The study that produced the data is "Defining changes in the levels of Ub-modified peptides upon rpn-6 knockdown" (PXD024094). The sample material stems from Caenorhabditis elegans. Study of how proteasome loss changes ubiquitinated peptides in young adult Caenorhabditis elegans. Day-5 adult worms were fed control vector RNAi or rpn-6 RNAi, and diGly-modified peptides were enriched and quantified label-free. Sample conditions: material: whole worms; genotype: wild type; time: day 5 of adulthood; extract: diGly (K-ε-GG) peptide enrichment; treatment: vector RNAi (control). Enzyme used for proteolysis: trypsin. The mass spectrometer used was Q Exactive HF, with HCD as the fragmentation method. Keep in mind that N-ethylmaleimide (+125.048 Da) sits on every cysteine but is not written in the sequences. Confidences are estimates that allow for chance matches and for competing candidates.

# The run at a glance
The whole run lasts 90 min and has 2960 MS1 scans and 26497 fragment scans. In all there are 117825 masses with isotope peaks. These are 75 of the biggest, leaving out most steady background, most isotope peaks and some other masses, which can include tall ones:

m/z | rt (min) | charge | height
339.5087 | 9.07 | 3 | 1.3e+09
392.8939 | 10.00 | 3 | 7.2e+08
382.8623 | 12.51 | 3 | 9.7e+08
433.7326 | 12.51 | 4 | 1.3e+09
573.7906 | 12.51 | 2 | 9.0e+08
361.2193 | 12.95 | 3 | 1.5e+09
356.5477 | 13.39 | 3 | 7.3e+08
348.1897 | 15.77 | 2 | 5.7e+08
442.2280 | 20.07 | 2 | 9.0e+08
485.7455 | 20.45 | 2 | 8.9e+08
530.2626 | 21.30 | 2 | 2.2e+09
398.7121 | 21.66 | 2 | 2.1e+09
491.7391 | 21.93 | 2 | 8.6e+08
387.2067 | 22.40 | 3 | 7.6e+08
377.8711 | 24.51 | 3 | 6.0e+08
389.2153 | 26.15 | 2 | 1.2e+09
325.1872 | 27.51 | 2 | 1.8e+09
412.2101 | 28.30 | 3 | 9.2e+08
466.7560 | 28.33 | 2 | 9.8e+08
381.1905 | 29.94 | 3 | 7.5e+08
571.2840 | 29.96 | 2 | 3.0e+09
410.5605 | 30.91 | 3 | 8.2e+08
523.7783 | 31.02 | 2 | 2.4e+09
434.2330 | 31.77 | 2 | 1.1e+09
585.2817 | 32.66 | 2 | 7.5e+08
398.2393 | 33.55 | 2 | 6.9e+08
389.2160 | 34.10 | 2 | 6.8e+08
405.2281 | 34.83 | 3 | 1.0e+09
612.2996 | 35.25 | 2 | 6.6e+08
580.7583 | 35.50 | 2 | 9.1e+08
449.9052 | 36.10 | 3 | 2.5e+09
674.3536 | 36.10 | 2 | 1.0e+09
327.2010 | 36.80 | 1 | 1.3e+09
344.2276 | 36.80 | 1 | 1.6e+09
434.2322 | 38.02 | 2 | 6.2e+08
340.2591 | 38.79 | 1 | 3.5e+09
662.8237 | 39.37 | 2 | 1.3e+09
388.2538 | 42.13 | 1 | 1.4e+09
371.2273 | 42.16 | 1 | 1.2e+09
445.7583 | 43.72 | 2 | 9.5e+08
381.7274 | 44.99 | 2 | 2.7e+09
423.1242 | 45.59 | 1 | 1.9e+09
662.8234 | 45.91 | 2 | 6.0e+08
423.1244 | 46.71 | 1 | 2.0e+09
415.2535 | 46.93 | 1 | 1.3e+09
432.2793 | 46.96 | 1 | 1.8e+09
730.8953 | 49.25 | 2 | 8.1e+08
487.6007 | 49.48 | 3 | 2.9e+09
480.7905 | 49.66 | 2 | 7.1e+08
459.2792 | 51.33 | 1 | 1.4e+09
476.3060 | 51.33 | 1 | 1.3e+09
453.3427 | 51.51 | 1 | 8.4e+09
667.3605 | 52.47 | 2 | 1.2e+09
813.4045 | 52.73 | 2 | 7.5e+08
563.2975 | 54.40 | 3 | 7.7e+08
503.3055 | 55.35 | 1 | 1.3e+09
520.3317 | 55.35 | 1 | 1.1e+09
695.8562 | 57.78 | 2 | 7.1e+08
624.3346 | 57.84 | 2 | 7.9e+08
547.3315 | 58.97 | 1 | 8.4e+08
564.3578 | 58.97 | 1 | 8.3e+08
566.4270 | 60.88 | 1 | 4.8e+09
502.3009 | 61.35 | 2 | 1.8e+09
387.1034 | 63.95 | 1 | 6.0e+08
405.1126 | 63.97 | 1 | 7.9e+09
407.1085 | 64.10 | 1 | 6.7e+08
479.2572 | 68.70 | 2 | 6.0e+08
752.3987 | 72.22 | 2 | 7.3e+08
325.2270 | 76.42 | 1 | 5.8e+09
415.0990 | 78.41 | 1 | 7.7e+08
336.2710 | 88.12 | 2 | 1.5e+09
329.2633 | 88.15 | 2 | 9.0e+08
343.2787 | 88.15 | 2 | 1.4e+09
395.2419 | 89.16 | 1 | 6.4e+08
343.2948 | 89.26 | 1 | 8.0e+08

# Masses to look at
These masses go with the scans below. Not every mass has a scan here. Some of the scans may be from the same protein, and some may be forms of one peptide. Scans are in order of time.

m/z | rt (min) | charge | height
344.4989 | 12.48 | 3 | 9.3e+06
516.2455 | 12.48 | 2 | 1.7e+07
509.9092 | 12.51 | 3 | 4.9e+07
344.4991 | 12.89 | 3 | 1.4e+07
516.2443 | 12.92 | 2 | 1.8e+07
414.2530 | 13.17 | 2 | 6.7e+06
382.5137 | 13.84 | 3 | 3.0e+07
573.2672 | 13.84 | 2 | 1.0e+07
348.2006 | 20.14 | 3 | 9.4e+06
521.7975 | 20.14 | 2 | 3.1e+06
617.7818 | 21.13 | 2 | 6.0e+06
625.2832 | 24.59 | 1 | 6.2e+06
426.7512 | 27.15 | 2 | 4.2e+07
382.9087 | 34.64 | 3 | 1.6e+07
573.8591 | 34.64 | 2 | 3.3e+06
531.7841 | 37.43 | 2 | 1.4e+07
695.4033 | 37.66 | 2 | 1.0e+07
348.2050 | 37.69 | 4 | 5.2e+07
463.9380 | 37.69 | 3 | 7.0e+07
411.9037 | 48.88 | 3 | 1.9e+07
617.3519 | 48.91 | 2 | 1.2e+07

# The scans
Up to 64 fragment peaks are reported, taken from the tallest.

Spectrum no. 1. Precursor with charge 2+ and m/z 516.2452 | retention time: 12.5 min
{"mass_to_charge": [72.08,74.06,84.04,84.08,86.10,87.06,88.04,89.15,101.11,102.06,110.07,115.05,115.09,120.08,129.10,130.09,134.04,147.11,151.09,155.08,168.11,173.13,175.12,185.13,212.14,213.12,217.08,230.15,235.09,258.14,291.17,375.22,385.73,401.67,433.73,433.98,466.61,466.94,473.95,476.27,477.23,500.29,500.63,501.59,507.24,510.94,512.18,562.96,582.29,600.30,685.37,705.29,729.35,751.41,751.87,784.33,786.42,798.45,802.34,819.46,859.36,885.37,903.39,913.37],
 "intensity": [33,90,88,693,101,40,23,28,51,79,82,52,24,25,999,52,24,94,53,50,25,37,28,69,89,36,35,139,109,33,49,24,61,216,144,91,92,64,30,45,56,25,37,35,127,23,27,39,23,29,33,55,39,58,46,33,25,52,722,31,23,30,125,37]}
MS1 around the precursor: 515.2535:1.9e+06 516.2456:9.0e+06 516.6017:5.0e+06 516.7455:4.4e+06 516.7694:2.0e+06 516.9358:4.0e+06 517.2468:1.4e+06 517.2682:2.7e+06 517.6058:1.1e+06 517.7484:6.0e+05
Suggested sequence: KTPCGEGSK
Posterior probability: 99%
From: Small ribosomal subunit protein uS10 (rps-20, Q8WQA8)
Interpreted peaks:
| m/z | ion |
|---|---|
| 147.11 | y1+ |
| 291.17 | y3+ |
| 477.23 | y5+ |
| 705.29 | y6+ |
| 802.34 | y7+ |
| 401.67 | y7++ |
| 903.39 | y8+ |
| 230.15 | b2+ |
| 885.37 | b8+ |
| 129.10 | y1-H2O+ |
| 130.09 | y1-NH3+ |
| 784.33 | y7-H2O+ |
| 212.14 | b2-H2O+ |
| 213.12 | b2-NH3+ |
| 101.11 | a1+ |
| 507.24 | p-H2O++ |
| 512.18 | PCGE internal |
| 74.06 | immonium T |
| 84.04 | immonium E-H2O |
| 84.08 | immonium K-NH3 |
| 102.06 | immonium E |

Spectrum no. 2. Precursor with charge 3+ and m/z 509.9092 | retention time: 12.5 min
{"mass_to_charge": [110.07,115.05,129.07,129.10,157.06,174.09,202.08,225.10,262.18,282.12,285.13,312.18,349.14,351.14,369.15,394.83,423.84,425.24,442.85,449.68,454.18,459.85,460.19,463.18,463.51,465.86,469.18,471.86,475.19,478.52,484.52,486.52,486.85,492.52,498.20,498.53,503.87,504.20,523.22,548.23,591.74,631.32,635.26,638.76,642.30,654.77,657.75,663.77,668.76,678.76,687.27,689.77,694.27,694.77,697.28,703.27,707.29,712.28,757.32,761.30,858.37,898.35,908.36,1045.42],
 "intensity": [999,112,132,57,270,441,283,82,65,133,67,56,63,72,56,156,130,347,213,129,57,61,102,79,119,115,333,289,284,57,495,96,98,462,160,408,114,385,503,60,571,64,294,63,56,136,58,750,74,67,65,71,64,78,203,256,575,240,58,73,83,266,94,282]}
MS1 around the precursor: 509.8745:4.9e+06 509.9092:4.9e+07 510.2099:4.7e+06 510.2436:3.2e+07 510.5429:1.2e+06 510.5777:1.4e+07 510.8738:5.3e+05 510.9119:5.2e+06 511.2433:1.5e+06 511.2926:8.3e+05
Suggested sequence: NEK[+114.0429]AITDNSEHR
Posterior probability: 40%
From: Small ribosomal subunit protein uS10 (rps-20, Q8WQA8), if the peptide is right
Interpreted peaks:
| m/z | ion |
|---|---|
| 312.18 | y2+ |
| 642.30 | y5+ |
| 757.32 | y6+ |
| 858.37 | y7+ |
| 110.07 | immonium H |

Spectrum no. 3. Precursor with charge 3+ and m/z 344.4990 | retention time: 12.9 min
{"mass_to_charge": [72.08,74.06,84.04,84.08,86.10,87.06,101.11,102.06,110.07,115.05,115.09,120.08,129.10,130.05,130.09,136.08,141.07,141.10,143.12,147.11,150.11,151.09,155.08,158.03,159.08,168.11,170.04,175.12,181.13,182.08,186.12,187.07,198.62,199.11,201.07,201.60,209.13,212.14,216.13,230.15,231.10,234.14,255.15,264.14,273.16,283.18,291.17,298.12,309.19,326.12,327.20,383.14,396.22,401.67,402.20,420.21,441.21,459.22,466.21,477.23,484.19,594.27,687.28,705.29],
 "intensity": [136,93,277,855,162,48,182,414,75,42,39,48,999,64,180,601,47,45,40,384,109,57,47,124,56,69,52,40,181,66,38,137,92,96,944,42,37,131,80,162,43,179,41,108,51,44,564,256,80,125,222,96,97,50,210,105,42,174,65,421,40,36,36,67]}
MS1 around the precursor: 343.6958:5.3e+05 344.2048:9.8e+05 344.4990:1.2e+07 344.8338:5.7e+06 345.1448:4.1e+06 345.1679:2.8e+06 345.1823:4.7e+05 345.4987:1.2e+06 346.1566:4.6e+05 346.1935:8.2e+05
Same neutral mass as scan 1, at another charge and at about the same time. Recurring here: that scan's b2+, y1+, y3+, y5+, y6+ and y7++.
Suggested sequence: KTPCGEGSK
Posterior probability: 99%
From: Small ribosomal subunit protein uS10 (rps-20, Q8WQA8)
Interpreted peaks:
| m/z | ion |
|---|---|
| 147.11 | y1+ |
| 74.06 | y1++ |
| 234.14 | y2+ |
| 291.17 | y3+ |
| 420.21 | y4+ |
| 477.23 | y5+ |
| 705.29 | y6+ |
| 401.67 | y7++ |
| 230.15 | b2+ |
| 327.20 | b3+ |
| 129.10 | y1-H2O+ |
| 130.09 | y1-NH3+ |
| 216.13 | y2-H2O+ |
| 273.16 | y3-H2O+ |
| 402.20 | y4-H2O+ |
| 201.60 | y4-H2O++ |
| 459.22 | y5-H2O+ |
| 687.28 | y6-H2O+ |
| 212.14 | b2-H2O+ |
| 309.19 | b3-H2O+ |
| 594.27 | b5-H2O+ |
| 101.11 | a1+ |
| 383.14 | PCG internal |
| 484.19 | TPCG internal |
| 84.04 | immonium E-H2O |
| 84.08 | immonium K-NH3 |
| 102.06 | immonium E |

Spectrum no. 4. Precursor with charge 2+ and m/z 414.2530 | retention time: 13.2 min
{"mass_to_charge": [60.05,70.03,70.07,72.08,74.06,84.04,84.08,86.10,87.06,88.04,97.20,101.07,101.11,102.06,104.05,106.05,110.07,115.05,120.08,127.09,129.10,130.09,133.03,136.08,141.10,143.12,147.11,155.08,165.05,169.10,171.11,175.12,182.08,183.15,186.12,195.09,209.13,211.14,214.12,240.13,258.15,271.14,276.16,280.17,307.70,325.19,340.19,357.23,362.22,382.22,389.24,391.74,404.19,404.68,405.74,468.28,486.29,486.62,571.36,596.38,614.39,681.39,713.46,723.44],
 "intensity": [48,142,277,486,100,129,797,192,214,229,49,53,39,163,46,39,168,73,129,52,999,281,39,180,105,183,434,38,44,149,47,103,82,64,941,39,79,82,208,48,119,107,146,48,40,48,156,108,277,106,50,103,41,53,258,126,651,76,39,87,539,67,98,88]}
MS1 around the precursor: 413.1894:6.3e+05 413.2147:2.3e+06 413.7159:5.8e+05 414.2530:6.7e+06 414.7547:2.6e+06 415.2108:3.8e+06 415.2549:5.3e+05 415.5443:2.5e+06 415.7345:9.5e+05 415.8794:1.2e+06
Suggested sequence: NVKPLEK
Posterior probability: 99%
From: Small ribosomal subunit protein uS10 (rps-20, Q8WQA8)
Interpreted peaks:
| m/z | ion |
|---|---|
| 147.11 | y1+ |
| 276.16 | y2+ |
| 389.24 | y3+ |
| 486.29 | y4+ |
| 614.39 | y5+ |
| 307.70 | y5++ |
| 713.46 | y6+ |
| 357.23 | y6++ |
| 214.12 | b2+ |
| 681.39 | b6+ |
| 129.10 | y1-H2O+ |
| 130.09 | y1-NH3+ |
| 258.15 | y2-H2O+ |
| 468.28 | y4-H2O+ |
| 596.38 | y5-H2O+ |
| 325.19 | b3-NH3+ |
| 87.06 | a1+ |
| 186.12 | a2+ |
| 405.74 | p-NH3++ |
| 183.15 | PL-CO internal |
| 211.14 | PL internal |
| 340.19 | PLE internal |
| 70.07 | immonium P |
| 72.08 | immonium V |
| 84.04 | immonium E-H2O |
| 84.08 | immonium K-NH3 |
| 86.10 | immonium L/I |
| 101.11 | immonium K |
| 102.06 | immonium E |

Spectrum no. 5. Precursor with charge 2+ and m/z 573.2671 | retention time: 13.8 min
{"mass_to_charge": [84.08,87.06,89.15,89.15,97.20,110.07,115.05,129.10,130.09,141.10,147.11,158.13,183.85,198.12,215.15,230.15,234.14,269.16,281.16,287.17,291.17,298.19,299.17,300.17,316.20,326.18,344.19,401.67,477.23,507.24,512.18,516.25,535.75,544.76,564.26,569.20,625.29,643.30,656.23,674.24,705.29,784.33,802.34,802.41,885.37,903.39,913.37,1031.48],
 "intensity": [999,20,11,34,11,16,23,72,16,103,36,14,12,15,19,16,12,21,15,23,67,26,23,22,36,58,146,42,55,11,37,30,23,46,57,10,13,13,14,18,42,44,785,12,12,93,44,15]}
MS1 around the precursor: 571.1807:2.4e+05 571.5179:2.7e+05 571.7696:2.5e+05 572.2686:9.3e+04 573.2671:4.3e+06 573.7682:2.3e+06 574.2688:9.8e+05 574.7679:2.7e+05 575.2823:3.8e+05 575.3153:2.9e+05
Compared with scan 1, the neutral mass is about 114.04 Da heavier. Shared peaks include scan 1's y1+, y3+, y5+, y6+, y7+, y7++ and y8+. Shifted by that mass: that scan's b2+ to 344.19.
Suggested sequence: K[+114.0429]TPCGEGSK
Posterior probability: 99%
From: Small ribosomal subunit protein uS10 (rps-20, Q8WQA8)
Interpreted peaks:
| m/z | ion |
|---|---|
| 147.11 | y1+ |
| 234.14 | y2+ |
| 291.17 | y3+ |
| 477.23 | y5+ |
| 705.29 | y6+ |
| 802.34 | y7+ |
| 401.67 | y7++ |
| 903.39 | y8+ |
| 344.19 | b2+ |
| 129.10 | y1-H2O+ |
| 130.09 | y1-NH3+ |
| 784.33 | y7-H2O+ |
| 885.37 | y8-H2O+ |
| 326.18 | b2-H2O+ |
| 215.15 | a1+ |
| 316.20 | a2+ |
| 564.26 | p-H2O++ |
| 512.18 | PCGE internal |
| 569.20 | PCGEG internal |
| 656.23 | PCGEGS internal |
| 84.08 | immonium K-NH3 |

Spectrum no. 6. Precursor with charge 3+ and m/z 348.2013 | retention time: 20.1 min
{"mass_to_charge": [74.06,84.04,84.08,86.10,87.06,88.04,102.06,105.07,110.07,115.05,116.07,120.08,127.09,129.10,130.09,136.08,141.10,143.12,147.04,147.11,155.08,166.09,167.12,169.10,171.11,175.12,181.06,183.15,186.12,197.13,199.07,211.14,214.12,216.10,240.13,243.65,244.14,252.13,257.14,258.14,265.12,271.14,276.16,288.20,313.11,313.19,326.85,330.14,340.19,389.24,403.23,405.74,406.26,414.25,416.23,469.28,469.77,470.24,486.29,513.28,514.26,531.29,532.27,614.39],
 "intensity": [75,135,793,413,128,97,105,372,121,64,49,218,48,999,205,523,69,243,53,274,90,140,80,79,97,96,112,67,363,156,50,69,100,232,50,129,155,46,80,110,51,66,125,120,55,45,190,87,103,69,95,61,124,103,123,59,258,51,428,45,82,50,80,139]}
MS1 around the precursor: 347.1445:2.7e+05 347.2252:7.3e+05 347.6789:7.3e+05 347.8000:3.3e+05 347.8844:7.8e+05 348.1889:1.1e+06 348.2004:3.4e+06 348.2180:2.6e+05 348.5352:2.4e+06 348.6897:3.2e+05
Against scan 4, the neutral mass is about 215.09 Da heavier. The peaks in common include scan 4's y1+, y2+, y3+, y4+ and y5+.
Suggested sequence: SQNVKPLEK
Posterior probability: 99%
From: Small ribosomal subunit protein uS10 (rps-20, Q8WQA8)
Interpreted peaks:
| m/z | ion |
|---|---|
| 147.11 | y1+ |
| 74.06 | y1++ |
| 276.16 | y2+ |
| 389.24 | y3+ |
| 486.29 | y4+ |
| 243.65 | y4++ |
| 614.39 | y5+ |
| 414.25 | y7++ |
| 216.10 | b2+ |
| 330.14 | b3+ |
| 129.10 | y1-H2O+ |
| 130.09 | y1-NH3+ |
| 258.14 | y2-H2O+ |
| 405.74 | y7-NH3++ |
| 469.28 | y8-H2O++ |
| 469.77 | y8-NH3++ |
| 199.07 | b2-NH3+ |
| 313.11 | b3-NH3+ |
| 340.19 | PLE internal |
| 84.04 | immonium E-H2O |
| 84.08 | immonium K-NH3 |
| 86.10 | immonium L/I |
| 87.06 | immonium N |
| 102.06 | immonium E |

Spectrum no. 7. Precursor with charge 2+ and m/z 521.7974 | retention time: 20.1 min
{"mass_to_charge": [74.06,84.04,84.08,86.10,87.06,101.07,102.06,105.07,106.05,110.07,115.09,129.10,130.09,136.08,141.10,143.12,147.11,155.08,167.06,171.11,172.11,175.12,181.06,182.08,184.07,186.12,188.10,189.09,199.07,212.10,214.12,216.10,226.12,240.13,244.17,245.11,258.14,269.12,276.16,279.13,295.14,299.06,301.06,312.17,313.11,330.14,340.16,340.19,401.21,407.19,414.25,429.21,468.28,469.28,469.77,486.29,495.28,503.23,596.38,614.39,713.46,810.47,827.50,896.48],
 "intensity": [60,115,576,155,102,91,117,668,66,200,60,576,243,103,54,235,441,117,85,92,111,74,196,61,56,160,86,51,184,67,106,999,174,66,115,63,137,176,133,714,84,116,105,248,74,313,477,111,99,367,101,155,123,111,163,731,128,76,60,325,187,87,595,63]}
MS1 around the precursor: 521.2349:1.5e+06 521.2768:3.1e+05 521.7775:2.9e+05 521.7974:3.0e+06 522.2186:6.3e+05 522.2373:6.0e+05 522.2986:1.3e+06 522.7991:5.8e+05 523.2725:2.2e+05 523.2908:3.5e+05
Same neutral mass as scan 6, in a different charge state and at about the same time. The peaks in common include scan 6's b2+, b3+, y1+, y2+, y4+, y5+ and y7++.
Suggested sequence: SQNVKPLEK
Posterior probability: 99%
From: Small ribosomal subunit protein uS10 (rps-20, Q8WQA8)
Interpreted peaks:
| m/z | ion |
|---|---|
| 147.11 | y1+ |
| 276.16 | y2+ |
| 486.29 | y4+ |
| 614.39 | y5+ |
| 713.46 | y6+ |
| 827.50 | y7+ |
| 414.25 | y7++ |
| 216.10 | b2+ |
| 330.14 | b3+ |
| 429.21 | b4+ |
| 896.48 | b8+ |
| 129.10 | y1-H2O+ |
| 130.09 | y1-NH3+ |
| 258.14 | y2-H2O+ |
| 468.28 | y4-H2O+ |
| 596.38 | y5-H2O+ |
| 810.47 | y7-NH3+ |
| 469.28 | y8-H2O++ |
| 469.77 | y8-NH3++ |
| 199.07 | b2-NH3+ |
| 313.11 | b3-NH3+ |
| 188.10 | a2+ |
| 401.21 | a4+ |
| 186.12 | NV-CO internal |
| 214.12 | NV internal |
| 340.19 | PLE internal |
| 84.04 | immonium E-H2O |
| 84.08 | immonium K-NH3 |
| 86.10 | immonium L/I |
| 87.06 | immonium N |
| 101.07 | immonium Q |
| 102.06 | immonium E |

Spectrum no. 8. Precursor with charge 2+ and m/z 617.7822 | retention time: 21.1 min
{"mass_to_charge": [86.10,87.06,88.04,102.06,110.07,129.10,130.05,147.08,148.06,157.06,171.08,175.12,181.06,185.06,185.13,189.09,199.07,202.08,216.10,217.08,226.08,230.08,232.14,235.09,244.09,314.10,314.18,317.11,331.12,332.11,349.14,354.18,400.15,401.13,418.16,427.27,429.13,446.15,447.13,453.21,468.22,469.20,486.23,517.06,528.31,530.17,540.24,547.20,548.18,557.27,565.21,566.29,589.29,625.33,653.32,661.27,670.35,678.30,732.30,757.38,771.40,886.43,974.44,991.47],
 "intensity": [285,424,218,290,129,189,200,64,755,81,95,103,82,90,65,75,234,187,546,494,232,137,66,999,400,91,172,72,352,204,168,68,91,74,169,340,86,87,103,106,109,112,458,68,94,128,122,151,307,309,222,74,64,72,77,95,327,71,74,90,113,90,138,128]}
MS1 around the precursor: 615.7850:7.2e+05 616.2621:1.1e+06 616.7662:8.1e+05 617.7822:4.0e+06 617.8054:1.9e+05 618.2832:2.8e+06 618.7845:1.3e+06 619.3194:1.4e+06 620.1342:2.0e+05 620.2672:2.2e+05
Suggested sequence: NEK[+114.0429]AITDNSE
Posterior probability: 99%
From: Small ribosomal subunit protein uS10 (rps-20, Q8WQA8)
Interpreted peaks:
| m/z | ion |
|---|---|
| 148.06 | y1+ |
| 235.09 | y2+ |
| 349.14 | y3+ |
| 565.21 | y5+ |
| 678.30 | y6+ |
| 991.47 | y8+ |
| 244.09 | b2+ |
| 486.23 | b3+ |
| 557.27 | b4+ |
| 670.35 | b5+ |
| 771.40 | b6+ |
| 886.43 | b7+ |
| 130.05 | y1-H2O+ |
| 217.08 | y2-H2O+ |
| 331.12 | y3-H2O+ |
| 332.11 | y3-NH3+ |
| 446.15 | y4-H2O+ |
| 447.13 | y4-NH3+ |
| 547.20 | y5-H2O+ |
| 548.18 | y5-NH3+ |
| 661.27 | y6-NH3+ |
| 732.30 | y7-NH3+ |
| 974.44 | y8-NH3+ |
| 226.08 | b2-H2O+ |
| 468.22 | b3-H2O+ |
| 469.20 | b3-NH3+ |
| 540.24 | b4-NH3+ |
| 653.32 | b5-NH3+ |
| 87.06 | a1+ |
| 216.10 | a2+ |
| 185.13 | AI internal |
| 202.08 | NS internal |
| 230.08 | DN internal |
| 314.18 | K[+114.0429]A internal |
| 317.11 | DNS internal |
| 418.16 | TDNS internal |
| 427.27 | K[+114.0429]AI internal |
| 528.31 | K[+114.0429]AIT internal |
| 86.10 | immonium L/I |
| 88.04 | immonium D |
| 102.06 | immonium E |

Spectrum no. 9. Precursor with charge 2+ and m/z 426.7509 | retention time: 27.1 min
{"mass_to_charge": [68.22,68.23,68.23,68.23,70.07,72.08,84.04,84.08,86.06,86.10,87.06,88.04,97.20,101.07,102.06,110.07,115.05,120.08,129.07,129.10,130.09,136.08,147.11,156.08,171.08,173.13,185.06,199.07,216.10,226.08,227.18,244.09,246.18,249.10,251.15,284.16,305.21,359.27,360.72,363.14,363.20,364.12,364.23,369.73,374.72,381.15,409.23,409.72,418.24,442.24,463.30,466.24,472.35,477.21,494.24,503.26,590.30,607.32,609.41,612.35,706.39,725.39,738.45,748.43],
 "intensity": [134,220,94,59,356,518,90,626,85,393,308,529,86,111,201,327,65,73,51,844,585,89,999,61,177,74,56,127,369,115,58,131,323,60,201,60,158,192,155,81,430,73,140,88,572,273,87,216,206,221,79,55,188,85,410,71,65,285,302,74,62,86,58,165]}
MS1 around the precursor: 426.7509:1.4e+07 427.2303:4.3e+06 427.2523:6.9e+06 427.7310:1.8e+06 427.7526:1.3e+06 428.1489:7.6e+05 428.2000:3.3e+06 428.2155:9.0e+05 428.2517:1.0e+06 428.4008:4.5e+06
Suggested sequence: NEHLIVK
Posterior probability: 99%
From: Small ribosomal subunit protein uS10 (rps-20, Q8WQA8)
Interpreted peaks:
| m/z | ion |
|---|---|
| 147.11 | y1+ |
| 246.18 | y2+ |
| 359.27 | y3+ |
| 472.35 | y4+ |
| 609.41 | y5+ |
| 305.21 | y5++ |
| 738.45 | y6+ |
| 369.73 | y6++ |
| 244.09 | b2+ |
| 381.15 | b3+ |
| 494.24 | b4+ |
| 607.32 | b5+ |
| 706.39 | b6+ |
| 129.10 | y1-H2O+ |
| 130.09 | y1-NH3+ |
| 360.72 | y6-H2O++ |
| 226.08 | b2-H2O+ |
| 363.14 | b3-H2O+ |
| 364.12 | b3-NH3+ |
| 477.21 | b4-NH3+ |
| 590.30 | b5-NH3+ |
| 87.06 | a1+ |
| 216.10 | a2+ |
| 466.24 | a4+ |
| 418.24 | p-NH3++ |
| 227.18 | LI internal |
| 251.15 | HL internal |
| 364.23 | HLI internal |
| 463.30 | HLIV internal |
| 72.08 | immonium V |
| 84.04 | immonium E-H2O |
| 84.08 | immonium K-NH3 |
| 86.10 | immonium L/I |
| 102.06 | immonium E |
| 110.07 | immonium H |

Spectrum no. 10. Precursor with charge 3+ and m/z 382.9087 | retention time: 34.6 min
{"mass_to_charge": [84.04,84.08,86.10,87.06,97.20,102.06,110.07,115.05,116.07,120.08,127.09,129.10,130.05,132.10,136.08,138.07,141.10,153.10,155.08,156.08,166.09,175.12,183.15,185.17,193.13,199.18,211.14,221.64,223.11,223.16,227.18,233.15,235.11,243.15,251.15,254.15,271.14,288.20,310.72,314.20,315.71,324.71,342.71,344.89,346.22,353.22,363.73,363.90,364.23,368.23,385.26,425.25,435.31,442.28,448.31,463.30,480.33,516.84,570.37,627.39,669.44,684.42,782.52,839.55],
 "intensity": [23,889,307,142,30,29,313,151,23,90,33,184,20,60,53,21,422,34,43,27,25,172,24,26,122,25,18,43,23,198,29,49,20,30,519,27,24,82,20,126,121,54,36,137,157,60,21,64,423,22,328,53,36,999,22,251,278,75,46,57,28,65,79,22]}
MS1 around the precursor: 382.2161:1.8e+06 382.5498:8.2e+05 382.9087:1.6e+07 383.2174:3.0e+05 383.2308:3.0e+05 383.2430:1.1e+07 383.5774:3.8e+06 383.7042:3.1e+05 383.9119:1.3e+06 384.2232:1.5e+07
Suggested sequence: HLIVK[+114.0429]GPIR
Posterior probability: 99%
From: Small ribosomal subunit protein uS10 (rps-20, Q8WQA8)
Interpreted peaks:
| m/z | ion |
|---|---|
| 175.12 | y1+ |
| 288.20 | y2+ |
| 385.26 | y3+ |
| 193.13 | y3++ |
| 442.28 | y4+ |
| 221.64 | y4++ |
| 684.42 | y5+ |
| 342.71 | y5++ |
| 251.15 | b2+ |
| 364.23 | b3+ |
| 463.30 | b4+ |
| 353.22 | b5++ |
| 368.23 | y3-NH3+ |
| 425.25 | y4-NH3+ |
| 346.22 | b3-H2O+ |
| 223.16 | a2+ |
| 435.31 | a4+ |
| 127.09 | GP-CO internal |
| 155.08 | GP internal |
| 183.15 | PI-CO internal |
| 199.18 | LI-CO internal |
| 211.14 | PI internal |
| 227.18 | LI internal |
| 86.10 | immonium L/I |
| 110.07 | immonium H |

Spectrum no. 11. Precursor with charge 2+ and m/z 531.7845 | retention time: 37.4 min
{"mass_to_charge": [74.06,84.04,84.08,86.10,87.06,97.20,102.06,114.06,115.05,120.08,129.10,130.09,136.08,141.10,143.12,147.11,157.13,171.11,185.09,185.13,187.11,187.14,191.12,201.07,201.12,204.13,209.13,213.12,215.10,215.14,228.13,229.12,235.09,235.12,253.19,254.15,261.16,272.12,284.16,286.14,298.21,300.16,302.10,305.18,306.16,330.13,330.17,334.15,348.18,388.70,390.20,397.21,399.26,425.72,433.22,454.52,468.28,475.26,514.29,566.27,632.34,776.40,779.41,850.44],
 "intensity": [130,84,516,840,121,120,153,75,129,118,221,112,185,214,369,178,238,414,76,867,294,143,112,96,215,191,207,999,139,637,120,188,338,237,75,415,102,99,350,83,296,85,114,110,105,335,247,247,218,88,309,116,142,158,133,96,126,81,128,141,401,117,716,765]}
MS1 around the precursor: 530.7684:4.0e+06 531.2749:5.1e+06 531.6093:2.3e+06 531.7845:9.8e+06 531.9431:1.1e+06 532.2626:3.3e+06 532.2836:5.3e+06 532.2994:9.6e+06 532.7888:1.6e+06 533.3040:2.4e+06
Suggested sequence: [+42.0106]-AVAFK[+114.0429]NEK
Posterior probability: 80%
From: Small ribosomal subunit protein uS10 (rps-20, Q8WQA8), if the peptide is right
Interpreted peaks:
| m/z | ion |
|---|---|
| 147.11 | y1+ |
| 390.20 | y3+ |
| 632.34 | y4+ |
| 779.41 | y5+ |
| 850.44 | y6+ |
| 425.72 | y6++ |
| 475.26 | y7++ |
| 114.06 | b1+ |
| 213.12 | b2+ |
| 284.16 | b3+ |
| 129.10 | y1-H2O+ |
| 130.09 | y1-NH3+ |
| 185.13 | a2+ |
| 84.04 | immonium E-H2O |
| 84.08 | immonium K-NH3 |
| 87.06 | immonium N |
| 102.06 | immonium E |
| 120.08 | immonium F |

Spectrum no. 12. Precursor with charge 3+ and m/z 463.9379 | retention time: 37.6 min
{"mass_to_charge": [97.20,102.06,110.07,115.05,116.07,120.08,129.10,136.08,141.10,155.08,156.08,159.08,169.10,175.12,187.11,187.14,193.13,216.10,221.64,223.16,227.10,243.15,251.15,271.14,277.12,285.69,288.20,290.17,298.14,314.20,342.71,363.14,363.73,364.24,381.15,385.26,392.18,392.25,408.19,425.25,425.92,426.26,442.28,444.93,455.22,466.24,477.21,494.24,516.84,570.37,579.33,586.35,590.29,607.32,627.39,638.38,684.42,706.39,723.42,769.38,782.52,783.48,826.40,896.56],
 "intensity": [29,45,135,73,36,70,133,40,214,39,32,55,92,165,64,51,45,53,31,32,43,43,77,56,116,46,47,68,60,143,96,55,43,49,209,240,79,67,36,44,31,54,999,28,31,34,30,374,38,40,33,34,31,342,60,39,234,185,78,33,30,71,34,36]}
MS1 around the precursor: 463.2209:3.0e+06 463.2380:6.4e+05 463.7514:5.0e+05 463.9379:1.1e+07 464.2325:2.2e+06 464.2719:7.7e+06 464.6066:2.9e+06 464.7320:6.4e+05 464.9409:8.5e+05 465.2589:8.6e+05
Relative to scan 10, this peptide measures about 243.09 Da heavier. The peaks in common include that scan's y1+, y2+, y3+, y3++, y4+, y4++, y5+ and y5++. Moved by the same mass: scan 10's b2+ to 494.24 (b4+ here), b3+ to 607.32 (b5+ here), b4+ to 706.39 (b6+ here).
Suggested sequence: NEHLIVK[+114.0429]GPIR
Posterior probability: 99%
From: Small ribosomal subunit protein uS10 (rps-20, Q8WQA8)
Interpreted peaks:
| m/z | ion |
|---|---|
| 175.12 | y1+ |
| 288.20 | y2+ |
| 385.26 | y3+ |
| 193.13 | y3++ |
| 442.28 | y4+ |
| 221.64 | y4++ |
| 684.42 | y5+ |
| 342.71 | y5++ |
| 783.48 | y6+ |
| 392.25 | y6++ |
| 896.56 | y7+ |
| 638.38 | y10++ |
| 425.92 | y10+++ |
| 381.15 | b3+ |
| 494.24 | b4+ |
| 607.32 | b5+ |
| 706.39 | b6+ |
| 425.25 | y4-NH3+ |
| 363.14 | b3-H2O+ |
| 477.21 | b4-NH3+ |
| 590.29 | b5-NH3+ |
| 216.10 | a2+ |
| 466.24 | a4+ |
| 579.33 | a5+ |
| 155.08 | GP internal |
| 223.16 | HL-CO internal |
| 251.15 | HL internal |
| 364.24 | HLI internal |
| 102.06 | immonium E |
| 110.07 | immonium H |

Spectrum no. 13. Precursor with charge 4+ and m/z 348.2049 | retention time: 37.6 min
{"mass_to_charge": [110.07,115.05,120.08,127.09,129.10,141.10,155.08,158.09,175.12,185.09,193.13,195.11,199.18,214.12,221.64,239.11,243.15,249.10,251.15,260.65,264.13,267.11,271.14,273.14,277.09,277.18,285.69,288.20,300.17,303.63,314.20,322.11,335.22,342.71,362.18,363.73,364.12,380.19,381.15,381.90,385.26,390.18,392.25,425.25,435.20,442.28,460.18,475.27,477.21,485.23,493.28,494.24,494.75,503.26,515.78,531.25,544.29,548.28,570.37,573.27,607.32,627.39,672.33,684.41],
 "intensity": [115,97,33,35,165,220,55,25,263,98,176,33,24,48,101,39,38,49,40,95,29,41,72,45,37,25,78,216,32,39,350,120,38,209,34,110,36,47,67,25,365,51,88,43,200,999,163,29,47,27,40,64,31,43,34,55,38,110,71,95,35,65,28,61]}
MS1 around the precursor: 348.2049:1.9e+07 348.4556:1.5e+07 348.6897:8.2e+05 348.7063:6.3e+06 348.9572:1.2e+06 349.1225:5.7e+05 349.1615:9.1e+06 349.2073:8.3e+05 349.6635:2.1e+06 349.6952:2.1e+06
Same neutral mass as scan 12, at another charge and at about the same time. Shared peaks include scan 12's y2+, y3+, y3++, y4+, y4++, y5+, y5++ and y6++.
Suggested sequence: NEHLIVK[+114.0429]GPIR
Posterior probability: 99%
From: Small ribosomal subunit protein uS10 (rps-20, Q8WQA8)
Interpreted peaks:
| m/z | ion |
|---|---|
| 175.12 | y1+ |
| 288.20 | y2+ |
| 385.26 | y3+ |
| 193.13 | y3++ |
| 442.28 | y4+ |
| 221.64 | y4++ |
| 684.41 | y5+ |
| 342.71 | y5++ |
| 392.25 | y6++ |
| 381.15 | b3+ |
| 494.24 | b4+ |
| 607.32 | b5+ |
| 158.09 | y1-NH3+ |
| 425.25 | y4-NH3+ |
| 364.12 | b3-NH3+ |
| 477.21 | b4-NH3+ |
| 127.09 | GP-CO internal |
| 155.08 | GP internal |
| 239.11 | EH-CO internal |
| 249.10 | EH-H2O internal |
| 251.15 | HL internal |
| 267.11 | EH internal |
| 300.17 | K[+114.0429]G internal |
| 362.18 | EHL-H2O internal |
| 380.19 | EHL internal |
| 493.28 | EHLI internal |
| 110.07 | immonium H |

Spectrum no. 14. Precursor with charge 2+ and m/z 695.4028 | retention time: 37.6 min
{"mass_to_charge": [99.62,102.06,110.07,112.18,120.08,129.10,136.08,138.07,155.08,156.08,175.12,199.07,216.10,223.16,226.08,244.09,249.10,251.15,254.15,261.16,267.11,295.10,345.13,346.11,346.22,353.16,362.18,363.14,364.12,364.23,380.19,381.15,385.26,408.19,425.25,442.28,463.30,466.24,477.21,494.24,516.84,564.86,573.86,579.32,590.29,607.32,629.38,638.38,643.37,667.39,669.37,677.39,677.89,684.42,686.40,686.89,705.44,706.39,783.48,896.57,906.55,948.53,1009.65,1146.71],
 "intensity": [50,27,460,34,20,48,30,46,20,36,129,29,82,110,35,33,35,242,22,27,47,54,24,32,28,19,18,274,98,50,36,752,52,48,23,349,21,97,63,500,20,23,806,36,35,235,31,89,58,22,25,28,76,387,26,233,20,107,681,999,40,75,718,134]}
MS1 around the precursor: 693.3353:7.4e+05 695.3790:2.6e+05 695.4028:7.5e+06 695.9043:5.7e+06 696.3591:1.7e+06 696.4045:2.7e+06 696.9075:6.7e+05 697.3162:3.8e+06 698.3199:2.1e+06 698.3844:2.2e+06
The same neutral mass as scan 13, in a different charge state and at about the same time. Shared peaks include that scan's b3+, b4+, b5+, y1+, y3+, y4+ and y5+.
Suggested sequence: NEHLIVK[+114.0429]GPIR
Posterior probability: 99%
From: Small ribosomal subunit protein uS10 (rps-20, Q8WQA8)
Interpreted peaks:
| m/z | ion |
|---|---|
| 175.12 | y1+ |
| 385.26 | y3+ |
| 442.28 | y4+ |
| 684.42 | y5+ |
| 783.48 | y6+ |
| 896.57 | y7+ |
| 1009.65 | y8+ |
| 1146.71 | y9+ |
| 573.86 | y9++ |
| 638.38 | y10++ |
| 244.09 | b2+ |
| 381.15 | b3+ |
| 494.24 | b4+ |
| 607.32 | b5+ |
| 706.39 | b6+ |
| 948.53 | b7+ |
| 425.25 | y4-NH3+ |
| 667.39 | y5-NH3+ |
| 629.38 | y10-H2O++ |
| 226.08 | b2-H2O+ |
| 363.14 | b3-H2O+ |
| 364.12 | b3-NH3+ |
| 477.21 | b4-NH3+ |
| 590.29 | b5-NH3+ |
| 216.10 | a2+ |
| 353.16 | a3+ |
| 466.24 | a4+ |
| 579.32 | a5+ |
| 686.40 | p-H2O++ |
| 686.89 | p-NH3++ |
| 155.08 | GP internal |
| 223.16 | HL-CO internal |
| 249.10 | EH-H2O internal |
| 251.15 | HL internal |
| 267.11 | EH internal |
| 362.18 | EHL-H2O internal |
| 364.23 | HLI internal |
| 380.19 | EHL internal |
| 463.30 | HLIV internal |
| 102.06 | immonium E |
| 110.07 | immonium H |

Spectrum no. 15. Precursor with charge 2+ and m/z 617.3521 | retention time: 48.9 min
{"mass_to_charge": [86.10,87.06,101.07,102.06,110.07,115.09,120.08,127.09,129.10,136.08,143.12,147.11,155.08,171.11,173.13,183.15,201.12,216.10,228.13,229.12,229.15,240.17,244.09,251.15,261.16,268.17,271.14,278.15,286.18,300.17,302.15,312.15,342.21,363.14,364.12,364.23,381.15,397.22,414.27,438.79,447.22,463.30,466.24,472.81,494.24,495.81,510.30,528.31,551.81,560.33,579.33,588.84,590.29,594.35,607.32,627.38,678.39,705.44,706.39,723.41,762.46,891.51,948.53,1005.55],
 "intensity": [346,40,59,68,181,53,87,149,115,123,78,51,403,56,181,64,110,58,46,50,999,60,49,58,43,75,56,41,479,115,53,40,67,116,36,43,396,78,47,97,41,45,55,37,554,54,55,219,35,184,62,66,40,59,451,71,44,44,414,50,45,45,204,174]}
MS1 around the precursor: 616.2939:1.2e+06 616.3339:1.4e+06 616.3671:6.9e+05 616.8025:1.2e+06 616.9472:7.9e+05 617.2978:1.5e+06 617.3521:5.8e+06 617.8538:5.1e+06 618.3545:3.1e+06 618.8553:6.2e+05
Relative to scan 13, the neutral mass is about 156.10 Da lighter. Recurring here: scan 13's b3+, b4+ and b5+. Shifted by that mass: scan 13's y3+ to 229.15 (y2+ here), y4+ to 286.18 (y3+ here), y5+ to 528.31 (y4+ here).
Suggested sequence: NEHLIVK[+114.0429]GPI
Posterior probability: 99%
From: Small ribosomal subunit protein uS10 (rps-20, Q8WQA8)
Interpreted peaks:
| m/z | ion |
|---|---|
| 229.15 | y2+ |
| 286.18 | y3+ |
| 528.31 | y4+ |
| 627.38 | y5+ |
| 495.81 | y8++ |
| 560.33 | y9++ |
| 244.09 | b2+ |
| 381.15 | b3+ |
| 494.24 | b4+ |
| 607.32 | b5+ |
| 706.39 | b6+ |
| 948.53 | b7+ |
| 1005.55 | b8+ |
| 268.17 | y3-H2O+ |
| 510.30 | y4-H2O+ |
| 363.14 | b3-H2O+ |
| 364.12 | b3-NH3+ |
| 590.29 | b5-NH3+ |
| 87.06 | a1+ |
| 216.10 | a2+ |
| 466.24 | a4+ |
| 579.33 | a5+ |
| 678.39 | a6+ |
| 127.09 | GP-CO internal |
| 155.08 | GP internal |
| 251.15 | HL internal |
| 300.17 | K[+114.0429]G internal |
| 342.21 | VK[+114.0429] internal |
| 364.23 | HLI internal |
| 397.22 | K[+114.0429]GP internal |
| 463.30 | HLIV internal |
| 86.10 | immonium L/I |
| 102.06 | immonium E |
| 110.07 | immonium H |

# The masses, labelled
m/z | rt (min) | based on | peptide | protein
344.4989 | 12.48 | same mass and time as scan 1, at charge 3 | KTPCGEGSK | rps-20
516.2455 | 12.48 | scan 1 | KTPCGEGSK | rps-20
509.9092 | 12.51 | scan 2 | NEK[+114.0429]AITDNSEHR (only a guess) | rps-20, if the peptide is right
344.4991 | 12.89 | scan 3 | KTPCGEGSK | rps-20
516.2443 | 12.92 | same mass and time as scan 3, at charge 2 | KTPCGEGSK | rps-20
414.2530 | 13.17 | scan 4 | NVKPLEK | rps-20
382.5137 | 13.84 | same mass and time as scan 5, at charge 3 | K[+114.0429]TPCGEGSK | rps-20
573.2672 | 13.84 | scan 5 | K[+114.0429]TPCGEGSK | rps-20
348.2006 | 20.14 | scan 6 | SQNVKPLEK | rps-20
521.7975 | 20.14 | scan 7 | SQNVKPLEK | rps-20
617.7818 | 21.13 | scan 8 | NEK[+114.0429]AITDNSE | rps-20
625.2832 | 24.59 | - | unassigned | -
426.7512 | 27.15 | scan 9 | NEHLIVK | rps-20
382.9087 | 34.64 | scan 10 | HLIVK[+114.0429]GPIR | rps-20
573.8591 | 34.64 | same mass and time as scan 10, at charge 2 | HLIVK[+114.0429]GPIR | rps-20
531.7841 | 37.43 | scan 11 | [+42.0106]-AVAFK[+114.0429]NEK (uncertain) | rps-20, if the peptide is right
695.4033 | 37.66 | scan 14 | NEHLIVK[+114.0429]GPIR | rps-20
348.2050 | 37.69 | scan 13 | NEHLIVK[+114.0429]GPIR | rps-20
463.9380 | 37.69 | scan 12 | NEHLIVK[+114.0429]GPIR | rps-20
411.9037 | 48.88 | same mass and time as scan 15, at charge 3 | NEHLIVK[+114.0429]GPI | rps-20
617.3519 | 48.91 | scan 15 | NEHLIVK[+114.0429]GPI | rps-20

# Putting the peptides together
- Scans 1, 3, 4, 5, 6, 7, 8, 9, 10, 12, 13, 14 and 15: 8 peptides of Small ribosomal subunit protein uS10 (rps-20, Q8WQA8). These scans cover residues 7-16, 25-33, 44-54 and 66-74 of its 117 residues. Scans 2 and 11 may belong here too.